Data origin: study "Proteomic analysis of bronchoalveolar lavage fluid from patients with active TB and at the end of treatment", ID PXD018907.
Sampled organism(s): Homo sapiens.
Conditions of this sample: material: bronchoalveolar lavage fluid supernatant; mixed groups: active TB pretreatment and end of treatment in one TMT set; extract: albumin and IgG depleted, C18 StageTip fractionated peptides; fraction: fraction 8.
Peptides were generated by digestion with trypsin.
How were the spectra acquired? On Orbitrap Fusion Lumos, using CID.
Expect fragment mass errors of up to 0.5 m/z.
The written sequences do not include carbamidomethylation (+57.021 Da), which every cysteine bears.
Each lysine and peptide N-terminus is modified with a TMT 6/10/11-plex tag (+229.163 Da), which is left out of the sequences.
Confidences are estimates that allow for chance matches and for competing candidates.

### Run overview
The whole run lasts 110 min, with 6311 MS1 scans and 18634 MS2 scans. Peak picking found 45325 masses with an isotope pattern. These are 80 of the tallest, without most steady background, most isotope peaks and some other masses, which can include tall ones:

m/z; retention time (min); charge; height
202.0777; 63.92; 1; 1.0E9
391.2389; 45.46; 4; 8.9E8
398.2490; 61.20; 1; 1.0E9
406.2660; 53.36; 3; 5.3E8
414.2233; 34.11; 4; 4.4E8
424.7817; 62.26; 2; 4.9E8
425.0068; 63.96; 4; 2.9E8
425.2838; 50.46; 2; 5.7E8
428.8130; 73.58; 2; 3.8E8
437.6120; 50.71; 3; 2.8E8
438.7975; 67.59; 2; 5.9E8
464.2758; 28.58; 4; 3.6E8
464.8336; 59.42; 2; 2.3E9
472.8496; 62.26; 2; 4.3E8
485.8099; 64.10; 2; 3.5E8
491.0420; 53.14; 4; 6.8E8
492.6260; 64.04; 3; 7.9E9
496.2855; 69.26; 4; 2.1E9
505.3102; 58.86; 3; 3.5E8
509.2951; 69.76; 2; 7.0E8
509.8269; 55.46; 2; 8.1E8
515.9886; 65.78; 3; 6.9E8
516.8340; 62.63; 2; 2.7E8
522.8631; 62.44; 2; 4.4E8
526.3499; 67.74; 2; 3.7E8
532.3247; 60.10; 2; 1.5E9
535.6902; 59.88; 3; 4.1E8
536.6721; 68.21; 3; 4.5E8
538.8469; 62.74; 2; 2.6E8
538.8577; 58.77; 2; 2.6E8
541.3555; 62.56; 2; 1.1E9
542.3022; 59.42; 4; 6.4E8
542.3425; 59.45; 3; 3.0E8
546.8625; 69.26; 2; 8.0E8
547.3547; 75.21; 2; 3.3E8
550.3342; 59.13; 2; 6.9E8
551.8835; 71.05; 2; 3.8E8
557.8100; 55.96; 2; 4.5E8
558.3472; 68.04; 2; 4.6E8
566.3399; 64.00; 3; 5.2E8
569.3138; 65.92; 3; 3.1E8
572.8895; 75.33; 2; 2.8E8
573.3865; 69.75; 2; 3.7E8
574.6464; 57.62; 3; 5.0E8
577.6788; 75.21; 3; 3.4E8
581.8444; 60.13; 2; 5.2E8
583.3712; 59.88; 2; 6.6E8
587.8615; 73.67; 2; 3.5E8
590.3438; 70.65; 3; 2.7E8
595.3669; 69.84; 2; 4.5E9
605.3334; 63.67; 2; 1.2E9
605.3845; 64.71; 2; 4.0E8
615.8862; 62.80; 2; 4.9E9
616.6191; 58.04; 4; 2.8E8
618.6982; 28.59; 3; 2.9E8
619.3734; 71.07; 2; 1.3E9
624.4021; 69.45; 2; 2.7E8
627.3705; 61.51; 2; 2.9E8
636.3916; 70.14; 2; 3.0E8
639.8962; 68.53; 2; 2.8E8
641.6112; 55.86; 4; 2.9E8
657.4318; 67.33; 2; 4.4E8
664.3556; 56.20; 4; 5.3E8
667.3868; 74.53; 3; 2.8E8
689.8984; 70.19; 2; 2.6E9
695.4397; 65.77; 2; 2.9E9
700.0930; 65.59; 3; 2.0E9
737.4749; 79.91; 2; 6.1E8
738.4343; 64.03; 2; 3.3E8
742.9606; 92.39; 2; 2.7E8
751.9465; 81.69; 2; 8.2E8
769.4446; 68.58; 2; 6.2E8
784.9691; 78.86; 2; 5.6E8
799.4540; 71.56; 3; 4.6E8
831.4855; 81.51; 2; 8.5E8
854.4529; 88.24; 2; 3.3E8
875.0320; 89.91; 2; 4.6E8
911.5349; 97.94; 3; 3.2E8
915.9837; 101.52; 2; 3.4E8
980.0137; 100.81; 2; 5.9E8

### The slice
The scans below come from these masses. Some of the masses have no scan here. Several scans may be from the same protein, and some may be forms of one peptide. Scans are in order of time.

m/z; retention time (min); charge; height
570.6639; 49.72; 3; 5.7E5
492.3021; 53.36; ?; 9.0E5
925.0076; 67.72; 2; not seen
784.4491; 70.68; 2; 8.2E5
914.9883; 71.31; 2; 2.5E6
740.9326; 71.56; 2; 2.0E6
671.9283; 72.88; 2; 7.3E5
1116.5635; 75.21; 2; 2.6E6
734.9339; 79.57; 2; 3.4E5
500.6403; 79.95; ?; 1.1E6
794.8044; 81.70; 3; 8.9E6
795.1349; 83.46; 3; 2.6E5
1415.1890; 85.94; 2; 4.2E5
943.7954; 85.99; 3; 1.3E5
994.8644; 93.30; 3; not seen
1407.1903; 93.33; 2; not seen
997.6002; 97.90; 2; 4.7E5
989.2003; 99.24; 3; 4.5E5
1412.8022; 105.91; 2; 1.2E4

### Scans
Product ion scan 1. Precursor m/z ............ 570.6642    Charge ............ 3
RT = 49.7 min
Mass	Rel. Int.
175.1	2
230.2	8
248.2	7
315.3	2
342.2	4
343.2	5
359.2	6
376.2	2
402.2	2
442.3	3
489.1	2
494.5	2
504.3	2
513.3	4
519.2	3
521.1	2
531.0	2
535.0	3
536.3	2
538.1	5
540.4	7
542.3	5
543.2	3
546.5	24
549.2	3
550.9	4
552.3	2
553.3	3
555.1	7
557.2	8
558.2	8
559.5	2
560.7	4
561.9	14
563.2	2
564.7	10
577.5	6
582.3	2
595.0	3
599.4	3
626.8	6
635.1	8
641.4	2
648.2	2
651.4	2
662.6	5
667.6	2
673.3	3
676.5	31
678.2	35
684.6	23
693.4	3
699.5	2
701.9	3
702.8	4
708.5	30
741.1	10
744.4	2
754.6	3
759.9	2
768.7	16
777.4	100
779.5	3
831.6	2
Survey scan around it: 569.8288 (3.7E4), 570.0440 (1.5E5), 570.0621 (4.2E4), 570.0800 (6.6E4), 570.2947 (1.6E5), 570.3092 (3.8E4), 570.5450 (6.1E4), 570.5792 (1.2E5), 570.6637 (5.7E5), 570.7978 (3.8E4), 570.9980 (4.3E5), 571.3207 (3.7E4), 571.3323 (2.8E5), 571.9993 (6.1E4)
Peak assignments: 359.2 is y3, 599.4 is y8(2+), 635.1 is y9(2+), 684.6 is y10(2+), 343.2 is b1, 442.3 is b2, 513.3 is b3, 673.3 is b4, 744.4 is b5, 676.5 is b8(2+), 768.7 is b10(2+), 342.2 is y3-17, 315.3 is a1, 564.7 is precursor-18(3+)
Rank 1: IVACASYKPSR
How sure: secure
From: Complement C5 (C5, P01031)

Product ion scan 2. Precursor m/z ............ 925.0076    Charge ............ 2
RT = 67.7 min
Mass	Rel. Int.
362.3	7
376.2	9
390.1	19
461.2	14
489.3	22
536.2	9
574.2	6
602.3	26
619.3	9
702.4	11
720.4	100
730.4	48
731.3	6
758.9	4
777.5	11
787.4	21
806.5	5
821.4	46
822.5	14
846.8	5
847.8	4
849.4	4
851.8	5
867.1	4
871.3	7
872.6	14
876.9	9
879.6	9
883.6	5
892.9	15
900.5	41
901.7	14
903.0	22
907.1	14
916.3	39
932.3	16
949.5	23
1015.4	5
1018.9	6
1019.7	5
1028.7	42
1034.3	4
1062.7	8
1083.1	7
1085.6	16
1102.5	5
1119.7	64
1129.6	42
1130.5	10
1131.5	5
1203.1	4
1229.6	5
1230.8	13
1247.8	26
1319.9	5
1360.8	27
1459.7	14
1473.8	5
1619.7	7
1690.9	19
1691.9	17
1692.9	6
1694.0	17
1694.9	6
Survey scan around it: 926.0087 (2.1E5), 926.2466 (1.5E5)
Peak assignments: 376.2 is y1, 536.2 is y2, 720.4 is y4, 821.4 is y5, 949.5 is y6, 1062.7 is y7, 1119.7 is y8, 1247.8 is y9, 1360.8 is y10, 1459.7 is y11, 390.1 is b1, 489.3 is b2, 602.3 is b3, 730.4 is b4, 787.4 is b5, 900.5 is b6, 1028.7 is b7, 1129.6 is b8, 1473.8 is b11, 1102.5 is y8-17, 1229.6 is y9-18, 883.6 is b6-17, 362.3 is a1, 461.2 is a2, 574.2 is a3, 702.4 is a4 or y4-18, 916.3 is precursor-18(2+), 731.3 is b4+i, 822.5 is y5+i, 901.7 is b6+i, 1130.5 is b8+i
Rank 1: CVLQGLQTPSCK
How sure: secure
From: Ribonuclease inhibitor (RNH1, P13489)

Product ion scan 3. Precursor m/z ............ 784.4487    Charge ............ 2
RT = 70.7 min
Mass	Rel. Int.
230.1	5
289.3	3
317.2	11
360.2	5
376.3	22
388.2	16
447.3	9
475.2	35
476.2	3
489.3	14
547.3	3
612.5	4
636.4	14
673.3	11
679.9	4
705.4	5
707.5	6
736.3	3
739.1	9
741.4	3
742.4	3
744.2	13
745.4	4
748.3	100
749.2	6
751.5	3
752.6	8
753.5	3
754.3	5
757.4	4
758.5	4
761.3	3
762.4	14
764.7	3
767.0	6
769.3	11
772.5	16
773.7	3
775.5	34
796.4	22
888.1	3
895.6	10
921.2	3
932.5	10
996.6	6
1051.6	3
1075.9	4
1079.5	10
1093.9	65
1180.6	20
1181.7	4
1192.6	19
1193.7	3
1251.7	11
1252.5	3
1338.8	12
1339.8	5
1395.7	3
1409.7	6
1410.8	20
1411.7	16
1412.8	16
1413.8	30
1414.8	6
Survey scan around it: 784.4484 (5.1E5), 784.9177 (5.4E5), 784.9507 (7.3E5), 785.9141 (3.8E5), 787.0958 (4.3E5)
Peak assignments: 376.3 is y1, 489.3 is y2, 636.4 is y3, 796.4 is y4, 895.6 is y5, 996.6 is y6, 1093.9 is y7, 547.3 is y7(2+), 1180.6 is y8, 1251.7 is y9, 317.2 is b1, 388.2 is b2, 475.2 is b3, 673.3 is b5, 772.5 is b6, 932.5 is b7, 1079.5 is b8, 1192.6 is b9, 289.3 is a1, 360.2 is a2, 447.3 is a3, 1051.6 is a8, 775.5 is precursor-18(2+), 476.2 is b3+i, 1181.7 is y8+i, 1193.7 is b9+i, 1252.5 is y9+i
Rank 1: SASPTVCFLK
How sure: secure
From: Vitamin D-binding protein (GC, P02774)

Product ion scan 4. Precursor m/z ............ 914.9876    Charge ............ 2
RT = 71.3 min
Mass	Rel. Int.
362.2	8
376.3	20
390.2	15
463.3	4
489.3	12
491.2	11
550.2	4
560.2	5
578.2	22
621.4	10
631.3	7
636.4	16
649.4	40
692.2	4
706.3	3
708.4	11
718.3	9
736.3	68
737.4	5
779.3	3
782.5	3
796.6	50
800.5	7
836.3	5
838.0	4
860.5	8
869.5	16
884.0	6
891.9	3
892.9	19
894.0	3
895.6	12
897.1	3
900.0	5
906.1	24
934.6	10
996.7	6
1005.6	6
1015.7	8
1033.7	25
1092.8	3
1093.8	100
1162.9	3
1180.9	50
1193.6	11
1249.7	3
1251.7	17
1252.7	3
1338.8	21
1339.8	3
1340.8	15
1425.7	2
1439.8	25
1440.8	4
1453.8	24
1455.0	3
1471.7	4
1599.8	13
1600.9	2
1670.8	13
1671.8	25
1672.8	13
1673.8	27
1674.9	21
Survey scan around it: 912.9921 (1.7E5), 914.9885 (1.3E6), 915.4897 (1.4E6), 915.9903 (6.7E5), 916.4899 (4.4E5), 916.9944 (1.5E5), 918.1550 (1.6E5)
Compared with scan 3, the neutral mass is about 261.08 Da heavier. Recurring here: scan 3's y2, y3, y4, y5, y6, y7, y8 and y9. Shifted by that mass: scan 3's b1 to 578.2 (b3 here), b2 to 649.4 (b4 here), b3 to 736.3 (b5 here), b5 to 934.6 (b7 here), b6 to 1033.7 (b8 here).
Peak assignments: 376.3 is y1, 489.3 is y2, 636.4 is y3, 796.6 is y4, 895.6 is y5, 996.7 is y6, 1093.8 is y7, 1180.9 is y8, 1251.7 is y9, 1338.8 is y10, 1439.8 is y11, 390.2 is b1, 491.2 is b2, 578.2 is b3, 649.4 is b4, 736.3 is b5, 934.6 is b7, 1033.7 is b8, 1193.6 is b9, 1340.8 is b10, 1453.8 is b11, 779.3 is y4-17, 1162.9 is y8-18, 560.2 is b3-18, 631.3 is b4-18, 718.3 is b5-18, 1015.7 is b8-18, 362.2 is a1, 463.3 is a2, 550.2 is a3, 621.4 is a4, 708.4 is a5, 1005.6 is a8, 1425.7 is a11, 906.1 is precursor-18(2+), 737.4 is b5+i, 1252.7 is y9+i, 1339.8 is y10+i, 1440.8 is y11+i
Rank 1: CTSASPTVCFLK
How sure: secure
From: Vitamin D-binding protein (GC, P02774)

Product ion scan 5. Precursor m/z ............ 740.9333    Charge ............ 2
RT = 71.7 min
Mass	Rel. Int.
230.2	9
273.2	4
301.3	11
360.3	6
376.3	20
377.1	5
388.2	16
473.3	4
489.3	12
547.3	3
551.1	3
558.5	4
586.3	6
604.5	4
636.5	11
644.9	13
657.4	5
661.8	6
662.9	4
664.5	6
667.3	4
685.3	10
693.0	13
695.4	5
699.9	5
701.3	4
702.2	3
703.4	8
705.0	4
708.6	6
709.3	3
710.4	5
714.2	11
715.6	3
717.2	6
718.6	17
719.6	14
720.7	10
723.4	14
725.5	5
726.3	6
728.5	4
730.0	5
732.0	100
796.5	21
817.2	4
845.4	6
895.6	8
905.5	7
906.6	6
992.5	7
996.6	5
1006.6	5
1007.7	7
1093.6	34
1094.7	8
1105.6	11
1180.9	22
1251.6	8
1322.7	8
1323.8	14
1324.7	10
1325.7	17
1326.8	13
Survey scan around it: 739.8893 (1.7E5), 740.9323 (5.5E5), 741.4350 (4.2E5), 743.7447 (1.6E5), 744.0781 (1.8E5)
Compared with scan 3, the neutral mass is about 87.03 Da lighter. The peaks in common include scan 3's y2, y3, y4, y5, y6, y7, y7(2+) and y8. Moved by the same mass: scan 3's b2 to 301.3 (b1 here), b3 to 388.2 (b2 here), b5 to 586.3 (b4 here), b6 to 685.3 (b5 here), b7 to 845.4 (b6 here).
Peak assignments: 376.3 is y1, 489.3 is y2, 636.5 is y3, 796.5 is y4, 895.6 is y5, 996.6 is y6, 1093.6 is y7, 547.3 is y7(2+), 1180.9 is y8, 301.3 is b1, 388.2 is b2, 586.3 is b4, 685.3 is b5, 845.4 is b6, 992.5 is b7, 1105.6 is b8, 667.3 is b5-18, 273.2 is a1, 360.3 is a2, 657.4 is a5, 732.0 is precursor-18(2+), 377.1 is y1+i, 1094.7 is y7+i
Rank 1: ASPTVCFLK
How sure: secure
From: Vitamin D-binding protein (GC, P02774)

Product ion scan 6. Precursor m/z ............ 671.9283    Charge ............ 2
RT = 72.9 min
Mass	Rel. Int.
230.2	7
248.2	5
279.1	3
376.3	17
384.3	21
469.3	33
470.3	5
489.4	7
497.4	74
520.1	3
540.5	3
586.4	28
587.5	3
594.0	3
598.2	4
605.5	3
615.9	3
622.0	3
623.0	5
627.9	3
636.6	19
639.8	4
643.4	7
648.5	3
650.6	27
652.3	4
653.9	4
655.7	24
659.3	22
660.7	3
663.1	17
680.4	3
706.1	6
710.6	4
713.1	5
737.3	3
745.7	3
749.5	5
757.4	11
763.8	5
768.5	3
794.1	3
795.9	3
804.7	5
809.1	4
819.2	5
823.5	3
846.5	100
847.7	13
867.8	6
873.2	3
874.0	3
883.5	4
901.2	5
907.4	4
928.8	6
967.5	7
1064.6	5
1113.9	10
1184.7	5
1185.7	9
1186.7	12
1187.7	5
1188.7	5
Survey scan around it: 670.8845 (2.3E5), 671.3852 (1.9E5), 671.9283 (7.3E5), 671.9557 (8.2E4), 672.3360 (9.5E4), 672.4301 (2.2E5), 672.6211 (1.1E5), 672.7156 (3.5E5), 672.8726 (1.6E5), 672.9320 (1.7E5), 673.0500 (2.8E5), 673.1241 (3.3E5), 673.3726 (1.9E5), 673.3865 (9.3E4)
Peak assignments: 376.3 is y1, 489.4 is y2, 586.4 is y3, 749.5 is y4, 846.5 is y5, 384.3 is b2, 497.4 is b3, 757.4 is b5, 967.5 is b7, 469.3 is a3, 663.1 is precursor-18(2+), 587.5 is y3+i, 847.7 is y5+i
Rank 1: PGIPYPIK
How sure: secure
From: Complement C5 (C5, P01031)

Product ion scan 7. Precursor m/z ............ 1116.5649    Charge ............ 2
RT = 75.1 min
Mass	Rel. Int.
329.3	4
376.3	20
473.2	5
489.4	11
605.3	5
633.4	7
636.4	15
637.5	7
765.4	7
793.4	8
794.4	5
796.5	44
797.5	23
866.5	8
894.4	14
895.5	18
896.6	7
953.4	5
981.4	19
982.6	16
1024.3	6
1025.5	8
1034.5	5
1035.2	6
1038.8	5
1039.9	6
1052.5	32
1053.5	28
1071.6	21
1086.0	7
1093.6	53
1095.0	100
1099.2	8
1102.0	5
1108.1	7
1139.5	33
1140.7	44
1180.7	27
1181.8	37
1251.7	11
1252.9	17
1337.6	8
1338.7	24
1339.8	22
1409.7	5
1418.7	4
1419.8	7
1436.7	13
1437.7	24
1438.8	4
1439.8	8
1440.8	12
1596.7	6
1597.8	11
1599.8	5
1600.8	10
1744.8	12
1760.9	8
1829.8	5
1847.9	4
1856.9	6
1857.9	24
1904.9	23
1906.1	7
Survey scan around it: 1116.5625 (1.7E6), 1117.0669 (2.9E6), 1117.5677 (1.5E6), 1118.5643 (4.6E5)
Compared with scan 4, the neutral mass is about 403.15 Da heavier. Shared peaks include scan 4's y3, y4, y5, y7, y8, y9, y10 and y11. Shifted by that mass: that scan's b1 to 793.4 (b5 here), b2 to 894.4 (b6 here), b3 to 981.4 (b7 here), b4 to 1052.5 (b8 here), b5 to 1139.5 (b9 here).
Peak assignments: 376.3 is y1, 489.4 is y2, 636.4 is y3, 796.5 is y4, 895.5 is y5, 1093.6 is y7, 1180.7 is y8, 1251.7 is y9, 1338.7 is y10, 1439.8 is y11, 1599.8 is y12, 329.3 is b1, 473.2 is b3, 633.4 is b4, 793.4 is b5, 894.4 is b6, 981.4 is b7, 1052.5 is b8, 1139.5 is b9, 1337.6 is b11, 1436.7 is b12, 1596.7 is b13, 1856.9 is b15, 1829.8 is y14-17, 1034.5 is b8-18, 1418.7 is b12-18, 605.3 is a4, 765.4 is a5, 866.5 is a6, 953.4 is a7, 637.5 is y3+i, 794.4 is b5+i, 797.5 is y4+i, 896.6 is y5+i, 1339.8 is y10+i
Rank 1: VGSCCTSASPTVCFLK
How sure: secure
From: Vitamin D-binding protein (GC, P02774)

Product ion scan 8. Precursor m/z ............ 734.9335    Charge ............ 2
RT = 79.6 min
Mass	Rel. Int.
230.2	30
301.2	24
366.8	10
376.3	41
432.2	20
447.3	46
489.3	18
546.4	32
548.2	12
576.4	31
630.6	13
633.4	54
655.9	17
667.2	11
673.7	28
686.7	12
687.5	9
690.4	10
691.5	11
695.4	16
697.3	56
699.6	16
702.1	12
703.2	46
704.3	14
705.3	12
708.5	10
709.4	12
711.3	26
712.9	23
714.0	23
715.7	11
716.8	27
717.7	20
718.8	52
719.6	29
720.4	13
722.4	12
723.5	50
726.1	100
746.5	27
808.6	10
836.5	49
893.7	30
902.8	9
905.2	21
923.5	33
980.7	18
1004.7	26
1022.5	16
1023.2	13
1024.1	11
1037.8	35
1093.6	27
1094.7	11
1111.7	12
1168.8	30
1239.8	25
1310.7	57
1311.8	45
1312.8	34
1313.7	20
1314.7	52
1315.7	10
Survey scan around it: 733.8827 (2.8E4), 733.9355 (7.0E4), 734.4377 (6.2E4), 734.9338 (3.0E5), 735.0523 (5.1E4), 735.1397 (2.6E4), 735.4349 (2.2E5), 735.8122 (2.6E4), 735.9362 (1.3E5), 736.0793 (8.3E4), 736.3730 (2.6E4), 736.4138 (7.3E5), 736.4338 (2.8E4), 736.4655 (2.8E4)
Peak assignments: 376.3 is y1, 447.3 is y2, 546.4 is y3, 633.4 is y4, 746.5 is y5, 893.7 is y6, 980.7 is y7, 1037.8 is y8, 1168.8 is y9, 301.2 is b1, 432.2 is b2, 489.3 is b3, 576.4 is b4, 723.5 is b5, 836.5 is b6, 923.5 is b7, 1022.5 is b8, 1093.6 is b9, 1004.7 is b8-18, 548.2 is a4, 726.1 is precursor-18(2+), 1094.7 is b9+i
Rank 1: AMGSFLSVAK
How sure: secure
From: Cytosol aminopeptidase (LAP3, P28838)

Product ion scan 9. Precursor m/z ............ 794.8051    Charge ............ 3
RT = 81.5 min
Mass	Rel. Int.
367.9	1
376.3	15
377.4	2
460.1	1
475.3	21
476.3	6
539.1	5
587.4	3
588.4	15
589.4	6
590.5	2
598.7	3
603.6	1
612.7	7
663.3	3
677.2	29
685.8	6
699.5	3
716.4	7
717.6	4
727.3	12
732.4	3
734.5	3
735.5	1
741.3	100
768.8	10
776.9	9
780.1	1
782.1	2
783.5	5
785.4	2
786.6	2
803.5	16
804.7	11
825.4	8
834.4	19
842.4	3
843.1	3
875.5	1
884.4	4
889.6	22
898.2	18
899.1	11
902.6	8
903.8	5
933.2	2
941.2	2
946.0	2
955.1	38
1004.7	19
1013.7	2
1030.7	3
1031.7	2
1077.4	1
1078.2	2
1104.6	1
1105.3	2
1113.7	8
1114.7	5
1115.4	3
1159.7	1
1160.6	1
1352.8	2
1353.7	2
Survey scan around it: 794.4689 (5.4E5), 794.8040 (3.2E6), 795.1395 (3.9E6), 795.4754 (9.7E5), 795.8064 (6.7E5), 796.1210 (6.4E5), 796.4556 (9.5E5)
Peak assignments: 376.3 is y1, 475.3 is y2, 588.4 is y3, 803.5 is y5, 902.6 is y6, 1030.7 is y7, 1159.7 is y8, 776.9 is y12(2+), 587.4 is b1, 734.5 is b2, 1352.8 is b8, 677.2 is b8(2+), 741.3 is b9(2+), 834.4 is b11(2+), 898.2 is b12(2+), 699.5 is y4-17, 377.4 is y1+i, 476.3 is y2+i, 589.4 is y3+i, 735.5 is b2+i, 903.8 is y6+i, 1031.7 is y7+i, 1353.7 is b8+i
Rank 1: KFPSGTFEQVSQLVK
How sure: secure
From: Vitamin D-binding protein (GC, P02774)

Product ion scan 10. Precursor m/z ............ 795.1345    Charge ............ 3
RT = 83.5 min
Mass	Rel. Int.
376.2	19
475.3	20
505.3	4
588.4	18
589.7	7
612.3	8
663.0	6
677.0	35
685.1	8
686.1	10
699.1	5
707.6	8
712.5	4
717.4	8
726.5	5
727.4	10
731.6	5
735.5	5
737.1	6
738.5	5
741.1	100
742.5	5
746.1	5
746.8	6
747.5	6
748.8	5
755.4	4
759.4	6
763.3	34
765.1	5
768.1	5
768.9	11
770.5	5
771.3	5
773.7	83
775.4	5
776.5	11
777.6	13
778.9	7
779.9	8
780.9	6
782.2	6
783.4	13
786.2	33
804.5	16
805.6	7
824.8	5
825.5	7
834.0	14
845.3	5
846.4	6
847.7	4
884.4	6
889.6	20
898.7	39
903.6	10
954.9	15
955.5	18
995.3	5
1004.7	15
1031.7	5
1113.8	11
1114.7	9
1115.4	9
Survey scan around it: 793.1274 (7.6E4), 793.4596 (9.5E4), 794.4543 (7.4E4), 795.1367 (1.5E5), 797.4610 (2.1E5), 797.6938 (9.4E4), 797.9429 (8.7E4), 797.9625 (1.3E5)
Relative to scan 9, this peptide measures about 0.99 Da heavier. Recurring here: scan 9's b8(2+), b9(2+), b11(2+), y1, y2 and y3.
Peak assignments: 376.2 is y1, 475.3 is y2, 588.4 is y3, 804.5 is y5, 903.6 is y6, 1031.7 is y7, 612.3 is b7(2+), 677.0 is b8(2+), 741.1 is b9(2+), 834.0 is b11(2+), 954.9 is b13(2+), 1004.7 is b14(2+), 889.6 is b12-18(2+), 898.7 is b12(2+) or y14(2+), 805.6 is y5+i
Rank 1: KFPSGTFEQVSQ[Deamidated]LVK
How sure: secure
From: Vitamin D-binding protein (GC, P02774)

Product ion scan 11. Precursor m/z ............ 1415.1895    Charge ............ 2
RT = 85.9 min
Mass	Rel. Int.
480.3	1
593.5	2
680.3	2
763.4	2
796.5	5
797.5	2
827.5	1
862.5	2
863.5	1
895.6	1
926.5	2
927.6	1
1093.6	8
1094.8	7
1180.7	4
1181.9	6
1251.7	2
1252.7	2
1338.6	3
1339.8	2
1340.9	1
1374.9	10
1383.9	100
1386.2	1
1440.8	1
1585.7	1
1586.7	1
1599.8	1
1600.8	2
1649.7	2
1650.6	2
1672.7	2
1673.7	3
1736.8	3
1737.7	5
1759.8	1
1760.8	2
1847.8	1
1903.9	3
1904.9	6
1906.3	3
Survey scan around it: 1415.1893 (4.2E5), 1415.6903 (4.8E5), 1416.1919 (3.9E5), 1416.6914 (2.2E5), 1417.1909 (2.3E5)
Against scan 7, the neutral mass is about 597.25 Da heavier. The peaks in common include that scan's y4, y5, y7, y8, y9 and y10. Moved by the same mass: scan 7's b8 to 1649.7 (b13 here), b9 to 1736.8 (b14 here).
Peak assignments: 796.5 is y4, 895.6 is y5, 1093.6 is y7, 1180.7 is y8, 1251.7 is y9, 1338.6 is y10, 1903.9 is y15, 480.3 is b2, 680.3 is b4, 1649.7 is b13, 1736.8 is b14, 797.5 is y4+i, 1252.7 is y9+i, 1339.8 is y10+i, 1650.6 is b13+i
Rank 1: SYLSM[Oxidation]VGSCCTSASPTVCFLK
How sure: secure
From: Vitamin D-binding protein (GC, P02774)

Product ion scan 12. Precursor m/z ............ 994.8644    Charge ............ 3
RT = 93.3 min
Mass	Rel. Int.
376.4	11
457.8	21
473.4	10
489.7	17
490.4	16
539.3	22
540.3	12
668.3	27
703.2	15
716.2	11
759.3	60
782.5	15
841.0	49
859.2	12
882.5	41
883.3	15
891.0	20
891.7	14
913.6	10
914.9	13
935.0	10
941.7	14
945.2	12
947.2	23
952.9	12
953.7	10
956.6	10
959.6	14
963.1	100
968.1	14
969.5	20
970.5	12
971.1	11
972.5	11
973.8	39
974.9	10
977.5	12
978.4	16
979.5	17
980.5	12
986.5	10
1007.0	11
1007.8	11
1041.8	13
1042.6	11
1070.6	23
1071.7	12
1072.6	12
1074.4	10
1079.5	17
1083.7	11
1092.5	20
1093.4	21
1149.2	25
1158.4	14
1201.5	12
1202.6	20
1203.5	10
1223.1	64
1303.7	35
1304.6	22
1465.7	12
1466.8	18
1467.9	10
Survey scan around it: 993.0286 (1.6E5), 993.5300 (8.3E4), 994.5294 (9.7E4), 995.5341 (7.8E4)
Peak assignments: 376.4 is y1, 539.3 is y2, 668.3 is y3, 882.5 is y5, 969.5 is y6, 1070.6 is y7, 1201.5 is y8, 1465.7 is y10, 978.4 is b4, 489.7 is b4(2+), 759.3 is b9(2+), 891.0 is b11(2+), 956.6 is b12(2+), 1007.0 is b13(2+), 1303.7 is b18(2+), 883.3 is y5+i, 970.5 is y6+i, 1071.7 is y7+i
Rank 1: KEM[Oxidation]DPVTQLYTMTSTLEYK selected as M+1
How sure: favoured
Other candidates: KEM[Oxidation]DPVTQ[Deamidated]LYTMTSTLEYK - outside chance
Deamidation and a 13C precursor both add about 1 Da.
From: CD166 antigen (ALCAM, Q13740)

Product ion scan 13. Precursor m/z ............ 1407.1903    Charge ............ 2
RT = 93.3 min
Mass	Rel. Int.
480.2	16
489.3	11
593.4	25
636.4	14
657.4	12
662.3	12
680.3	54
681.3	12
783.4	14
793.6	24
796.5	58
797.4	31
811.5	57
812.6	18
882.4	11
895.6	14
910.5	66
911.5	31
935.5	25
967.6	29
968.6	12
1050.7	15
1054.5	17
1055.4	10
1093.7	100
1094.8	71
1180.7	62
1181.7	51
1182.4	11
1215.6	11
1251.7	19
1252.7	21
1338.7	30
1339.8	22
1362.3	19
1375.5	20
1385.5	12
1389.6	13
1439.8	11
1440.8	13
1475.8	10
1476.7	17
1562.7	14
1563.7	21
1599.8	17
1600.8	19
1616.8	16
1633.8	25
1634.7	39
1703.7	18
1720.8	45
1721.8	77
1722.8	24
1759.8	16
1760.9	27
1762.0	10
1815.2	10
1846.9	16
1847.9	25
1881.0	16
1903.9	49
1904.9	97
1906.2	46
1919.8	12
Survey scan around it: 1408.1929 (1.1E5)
Against scan 11, the neutral mass is about 16.00 Da lighter. Shared peaks include scan 11's b4, y4, y5, y7, y8, y9, y10 and y15. Shifted by that mass: scan 11's b13 to 1633.8, b14 to 1720.8.
Peak assignments: 489.3 is y2, 636.4 is y3, 796.5 is y4, 895.6 is y5, 1093.7 is y7, 1180.7 is y8, 1251.7 is y9, 1338.7 is y10, 1439.8 is y11, 1599.8 is y12, 1759.8 is y13, 1846.9 is y14, 1903.9 is y15, 480.2 is b2, 593.4 is b3, 680.3 is b4, 811.5 is b5, 910.5 is b6, 967.6 is b7, 1054.5 is b8, 1475.8 is b11, 1562.7 is b12, 1633.8 is b13, 1720.8 is b14, 783.4 is a5, 882.4 is a6, 681.3 is b4+i, 797.4 is y4+i, 812.6 is b5+i, 911.5 is b6+i, 968.6 is b7+i, 1055.4 is b8+i, 1094.8 is y7+i, 1181.7 is y8+i, 1339.8 is y10+i, 1600.8 is y12+i
Rank 1: SYLSMVGSCCTSASPTVCFLK
How sure: secure
From: Vitamin D-binding protein (GC, P02774)

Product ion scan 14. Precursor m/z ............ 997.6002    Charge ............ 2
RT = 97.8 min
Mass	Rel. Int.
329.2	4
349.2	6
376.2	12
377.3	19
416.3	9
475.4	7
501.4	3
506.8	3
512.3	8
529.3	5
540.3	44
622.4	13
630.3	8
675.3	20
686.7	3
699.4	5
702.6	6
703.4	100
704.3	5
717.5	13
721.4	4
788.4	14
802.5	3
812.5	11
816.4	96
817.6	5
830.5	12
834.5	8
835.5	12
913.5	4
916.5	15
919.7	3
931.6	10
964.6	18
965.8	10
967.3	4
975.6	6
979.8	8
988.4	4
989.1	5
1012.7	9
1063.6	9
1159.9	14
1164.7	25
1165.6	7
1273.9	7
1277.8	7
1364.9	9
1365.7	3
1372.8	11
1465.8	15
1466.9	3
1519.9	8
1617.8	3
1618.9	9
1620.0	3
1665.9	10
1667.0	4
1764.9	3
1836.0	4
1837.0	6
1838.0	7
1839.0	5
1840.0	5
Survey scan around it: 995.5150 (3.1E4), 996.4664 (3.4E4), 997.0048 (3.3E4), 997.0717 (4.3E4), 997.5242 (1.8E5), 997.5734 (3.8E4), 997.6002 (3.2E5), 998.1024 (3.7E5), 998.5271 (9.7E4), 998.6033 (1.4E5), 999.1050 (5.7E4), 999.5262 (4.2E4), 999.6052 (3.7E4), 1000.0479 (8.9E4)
Peak assignments: 376.2 is y1, 475.4 is y2, 622.4 is y3, 721.4 is y4, 835.5 is y5, 964.6 is y6, 1063.6 is y7, 1164.7 is y8, 1277.8 is y9, 1364.9 is y10, 1465.8 is y11, 1665.9 is y13, 329.2 is b1, 416.3 is b2, 529.3 is b3, 630.3 is b4, 717.5 is b5, 830.5 is b6, 931.6 is b7, 1273.9 is b10, 1372.8 is b11, 1519.9 is b12, 1618.9 is b13, 703.4 is y4-18, 699.4 is b5-18, 812.5 is b6-18, 913.5 is b7-18, 1012.7 is b8-18, 501.4 is a3, 802.5 is a6, 704.3 is y4-18+i, 1165.6 is y8+i, 1365.7 is y10+i, 1466.9 is y11+i, 1620.0 is b13+i, 1667.0 is y13+i
Rank 1: VSITSITVENVFVK
How sure: secure
From: Complement C5 (C5, P01031)

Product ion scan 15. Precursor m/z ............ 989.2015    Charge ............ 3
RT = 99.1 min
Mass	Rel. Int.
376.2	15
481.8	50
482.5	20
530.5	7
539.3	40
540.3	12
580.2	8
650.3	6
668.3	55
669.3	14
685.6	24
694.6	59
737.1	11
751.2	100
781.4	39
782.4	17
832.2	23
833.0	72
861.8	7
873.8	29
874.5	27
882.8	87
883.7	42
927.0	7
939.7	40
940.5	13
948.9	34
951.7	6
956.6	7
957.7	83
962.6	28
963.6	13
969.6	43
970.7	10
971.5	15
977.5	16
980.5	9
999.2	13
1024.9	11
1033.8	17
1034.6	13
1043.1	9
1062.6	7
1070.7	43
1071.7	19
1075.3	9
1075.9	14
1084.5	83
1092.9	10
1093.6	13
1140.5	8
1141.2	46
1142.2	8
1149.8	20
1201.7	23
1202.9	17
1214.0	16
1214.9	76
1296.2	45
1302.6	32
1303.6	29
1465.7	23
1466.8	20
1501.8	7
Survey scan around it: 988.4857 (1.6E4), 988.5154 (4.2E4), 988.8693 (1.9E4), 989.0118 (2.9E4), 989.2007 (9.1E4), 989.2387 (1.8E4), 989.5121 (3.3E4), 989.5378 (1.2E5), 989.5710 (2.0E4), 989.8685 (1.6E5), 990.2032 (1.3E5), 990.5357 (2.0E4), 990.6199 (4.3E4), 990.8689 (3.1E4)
Peak assignments: 376.2 is y1, 539.3 is y2, 668.3 is y3, 781.4 is y4, 969.6 is y6, 1070.7 is y7, 1201.7 is y8, 1302.6 is y9, 1465.7 is y10, 962.6 is b4, 481.8 is b4(2+), 530.5 is b5(2+), 580.2 is b6(2+), 694.6 is b8(2+), 751.2 is b9(2+), 948.9 is b12(2+), 999.2 is b13(2+), 1092.9 is b15(2+), 1149.8 is b16(2+), 1214.0 is b17(2+), 650.3 is y3-18, 939.7 is b12-18(2+), 1033.8 is b14-18(2+), 874.5 is b11-17(2+) or b11-18(2+), 882.8 is b11(2+) or y5, 1140.5 is b6-18 or b16-18(2+), 540.3 is y2+i, 669.3 is y3+i, 782.4 is y4+i, 963.6 is b4+i, 970.7 is y6+i, 1071.7 is y7+i, 1303.6 is y9+i, 1466.8 is y10+i
Rank 1: KEMDPVTQLYTMTSTLEYK
How sure: secure
From: CD166 antigen (ALCAM, Q13740)

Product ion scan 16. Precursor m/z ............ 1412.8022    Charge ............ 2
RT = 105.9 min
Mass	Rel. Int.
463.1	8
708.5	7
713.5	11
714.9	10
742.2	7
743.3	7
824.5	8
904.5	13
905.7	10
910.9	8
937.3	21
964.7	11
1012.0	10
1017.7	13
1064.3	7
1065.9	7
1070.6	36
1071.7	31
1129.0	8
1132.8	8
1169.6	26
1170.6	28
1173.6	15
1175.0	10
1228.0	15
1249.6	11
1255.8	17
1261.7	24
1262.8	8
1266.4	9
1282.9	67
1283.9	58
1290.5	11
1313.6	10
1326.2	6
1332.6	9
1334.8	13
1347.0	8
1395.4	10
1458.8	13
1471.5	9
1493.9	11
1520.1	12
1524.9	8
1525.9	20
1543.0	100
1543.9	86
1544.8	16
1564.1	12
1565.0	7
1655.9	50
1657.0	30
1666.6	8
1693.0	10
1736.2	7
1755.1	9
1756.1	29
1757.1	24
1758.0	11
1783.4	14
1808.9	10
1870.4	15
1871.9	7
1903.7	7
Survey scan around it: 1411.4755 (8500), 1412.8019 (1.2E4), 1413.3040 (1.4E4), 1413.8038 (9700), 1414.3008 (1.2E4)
Peak assignments: 463.1 is y2, 904.5 is y6, 1017.7 is y7, 1132.8 is y8, 1261.7 is y9, 1332.6 is y10, 1543.0 is y12, 1655.9 is y13, 1755.1 is y14, 713.5 is b5, 1070.6 is b8, 1169.6 is b9, 1282.9 is b10, 1564.1 is b13, 1693.0 is b14, 1524.9 is y12-18, 1525.9 is y12-17, 1071.7 is b8+i, 1262.8 is y9+i, 1283.9 is b10+i, 1543.9 is y12+i, 1565.0 is b13+i, 1657.0 is y13+i
Rank 1: VPTADLEDVLPLAEDITNILSK
How sure: secure
From: Vitamin D-binding protein (GC, P02774)

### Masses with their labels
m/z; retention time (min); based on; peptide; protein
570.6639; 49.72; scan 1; IVACASYKPSR; C5
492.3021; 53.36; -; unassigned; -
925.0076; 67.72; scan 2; CVLQGLQTPSCK; RNH1
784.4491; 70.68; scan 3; SASPTVCFLK; GC
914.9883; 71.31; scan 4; CTSASPTVCFLK; GC
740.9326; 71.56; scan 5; ASPTVCFLK; GC
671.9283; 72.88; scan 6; PGIPYPIK; C5
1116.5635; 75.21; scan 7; VGSCCTSASPTVCFLK; GC
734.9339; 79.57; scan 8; AMGSFLSVAK; LAP3
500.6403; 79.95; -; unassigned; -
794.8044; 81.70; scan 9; KFPSGTFEQVSQLVK; GC
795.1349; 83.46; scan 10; KFPSGTFEQVSQ[Deamidated]LVK; GC
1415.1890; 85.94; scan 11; SYLSM[Oxidation]VGSCCTSASPTVCFLK; GC
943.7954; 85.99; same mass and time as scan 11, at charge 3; SYLSM[Oxidation]VGSCCTSASPTVCFLK; GC
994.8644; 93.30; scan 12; KEM[Oxidation]DPVTQLYTMTSTLEYK selected as M+1 (uncertain); ALCAM
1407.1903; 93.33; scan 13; SYLSMVGSCCTSASPTVCFLK; GC
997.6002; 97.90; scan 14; VSITSITVENVFVK; C5
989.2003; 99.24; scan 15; KEMDPVTQLYTMTSTLEYK; ALCAM
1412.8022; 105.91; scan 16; VPTADLEDVLPLAEDITNILSK; GC

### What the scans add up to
- Scans 1, 6 and 14: 3 peptides of Complement C5 (C5, P01031). These scans cover residues 365-372, 1402-1412 and 1563-1576 of its 1676 residues.
- Scans 3, 4, 5, 7, 9, 10, 11, 13 and 16: 7 peptides of Vitamin D-binding protein (GC, P02774). These scans cover residues 51-65, 181-201 and 243-264 of its 474 residues.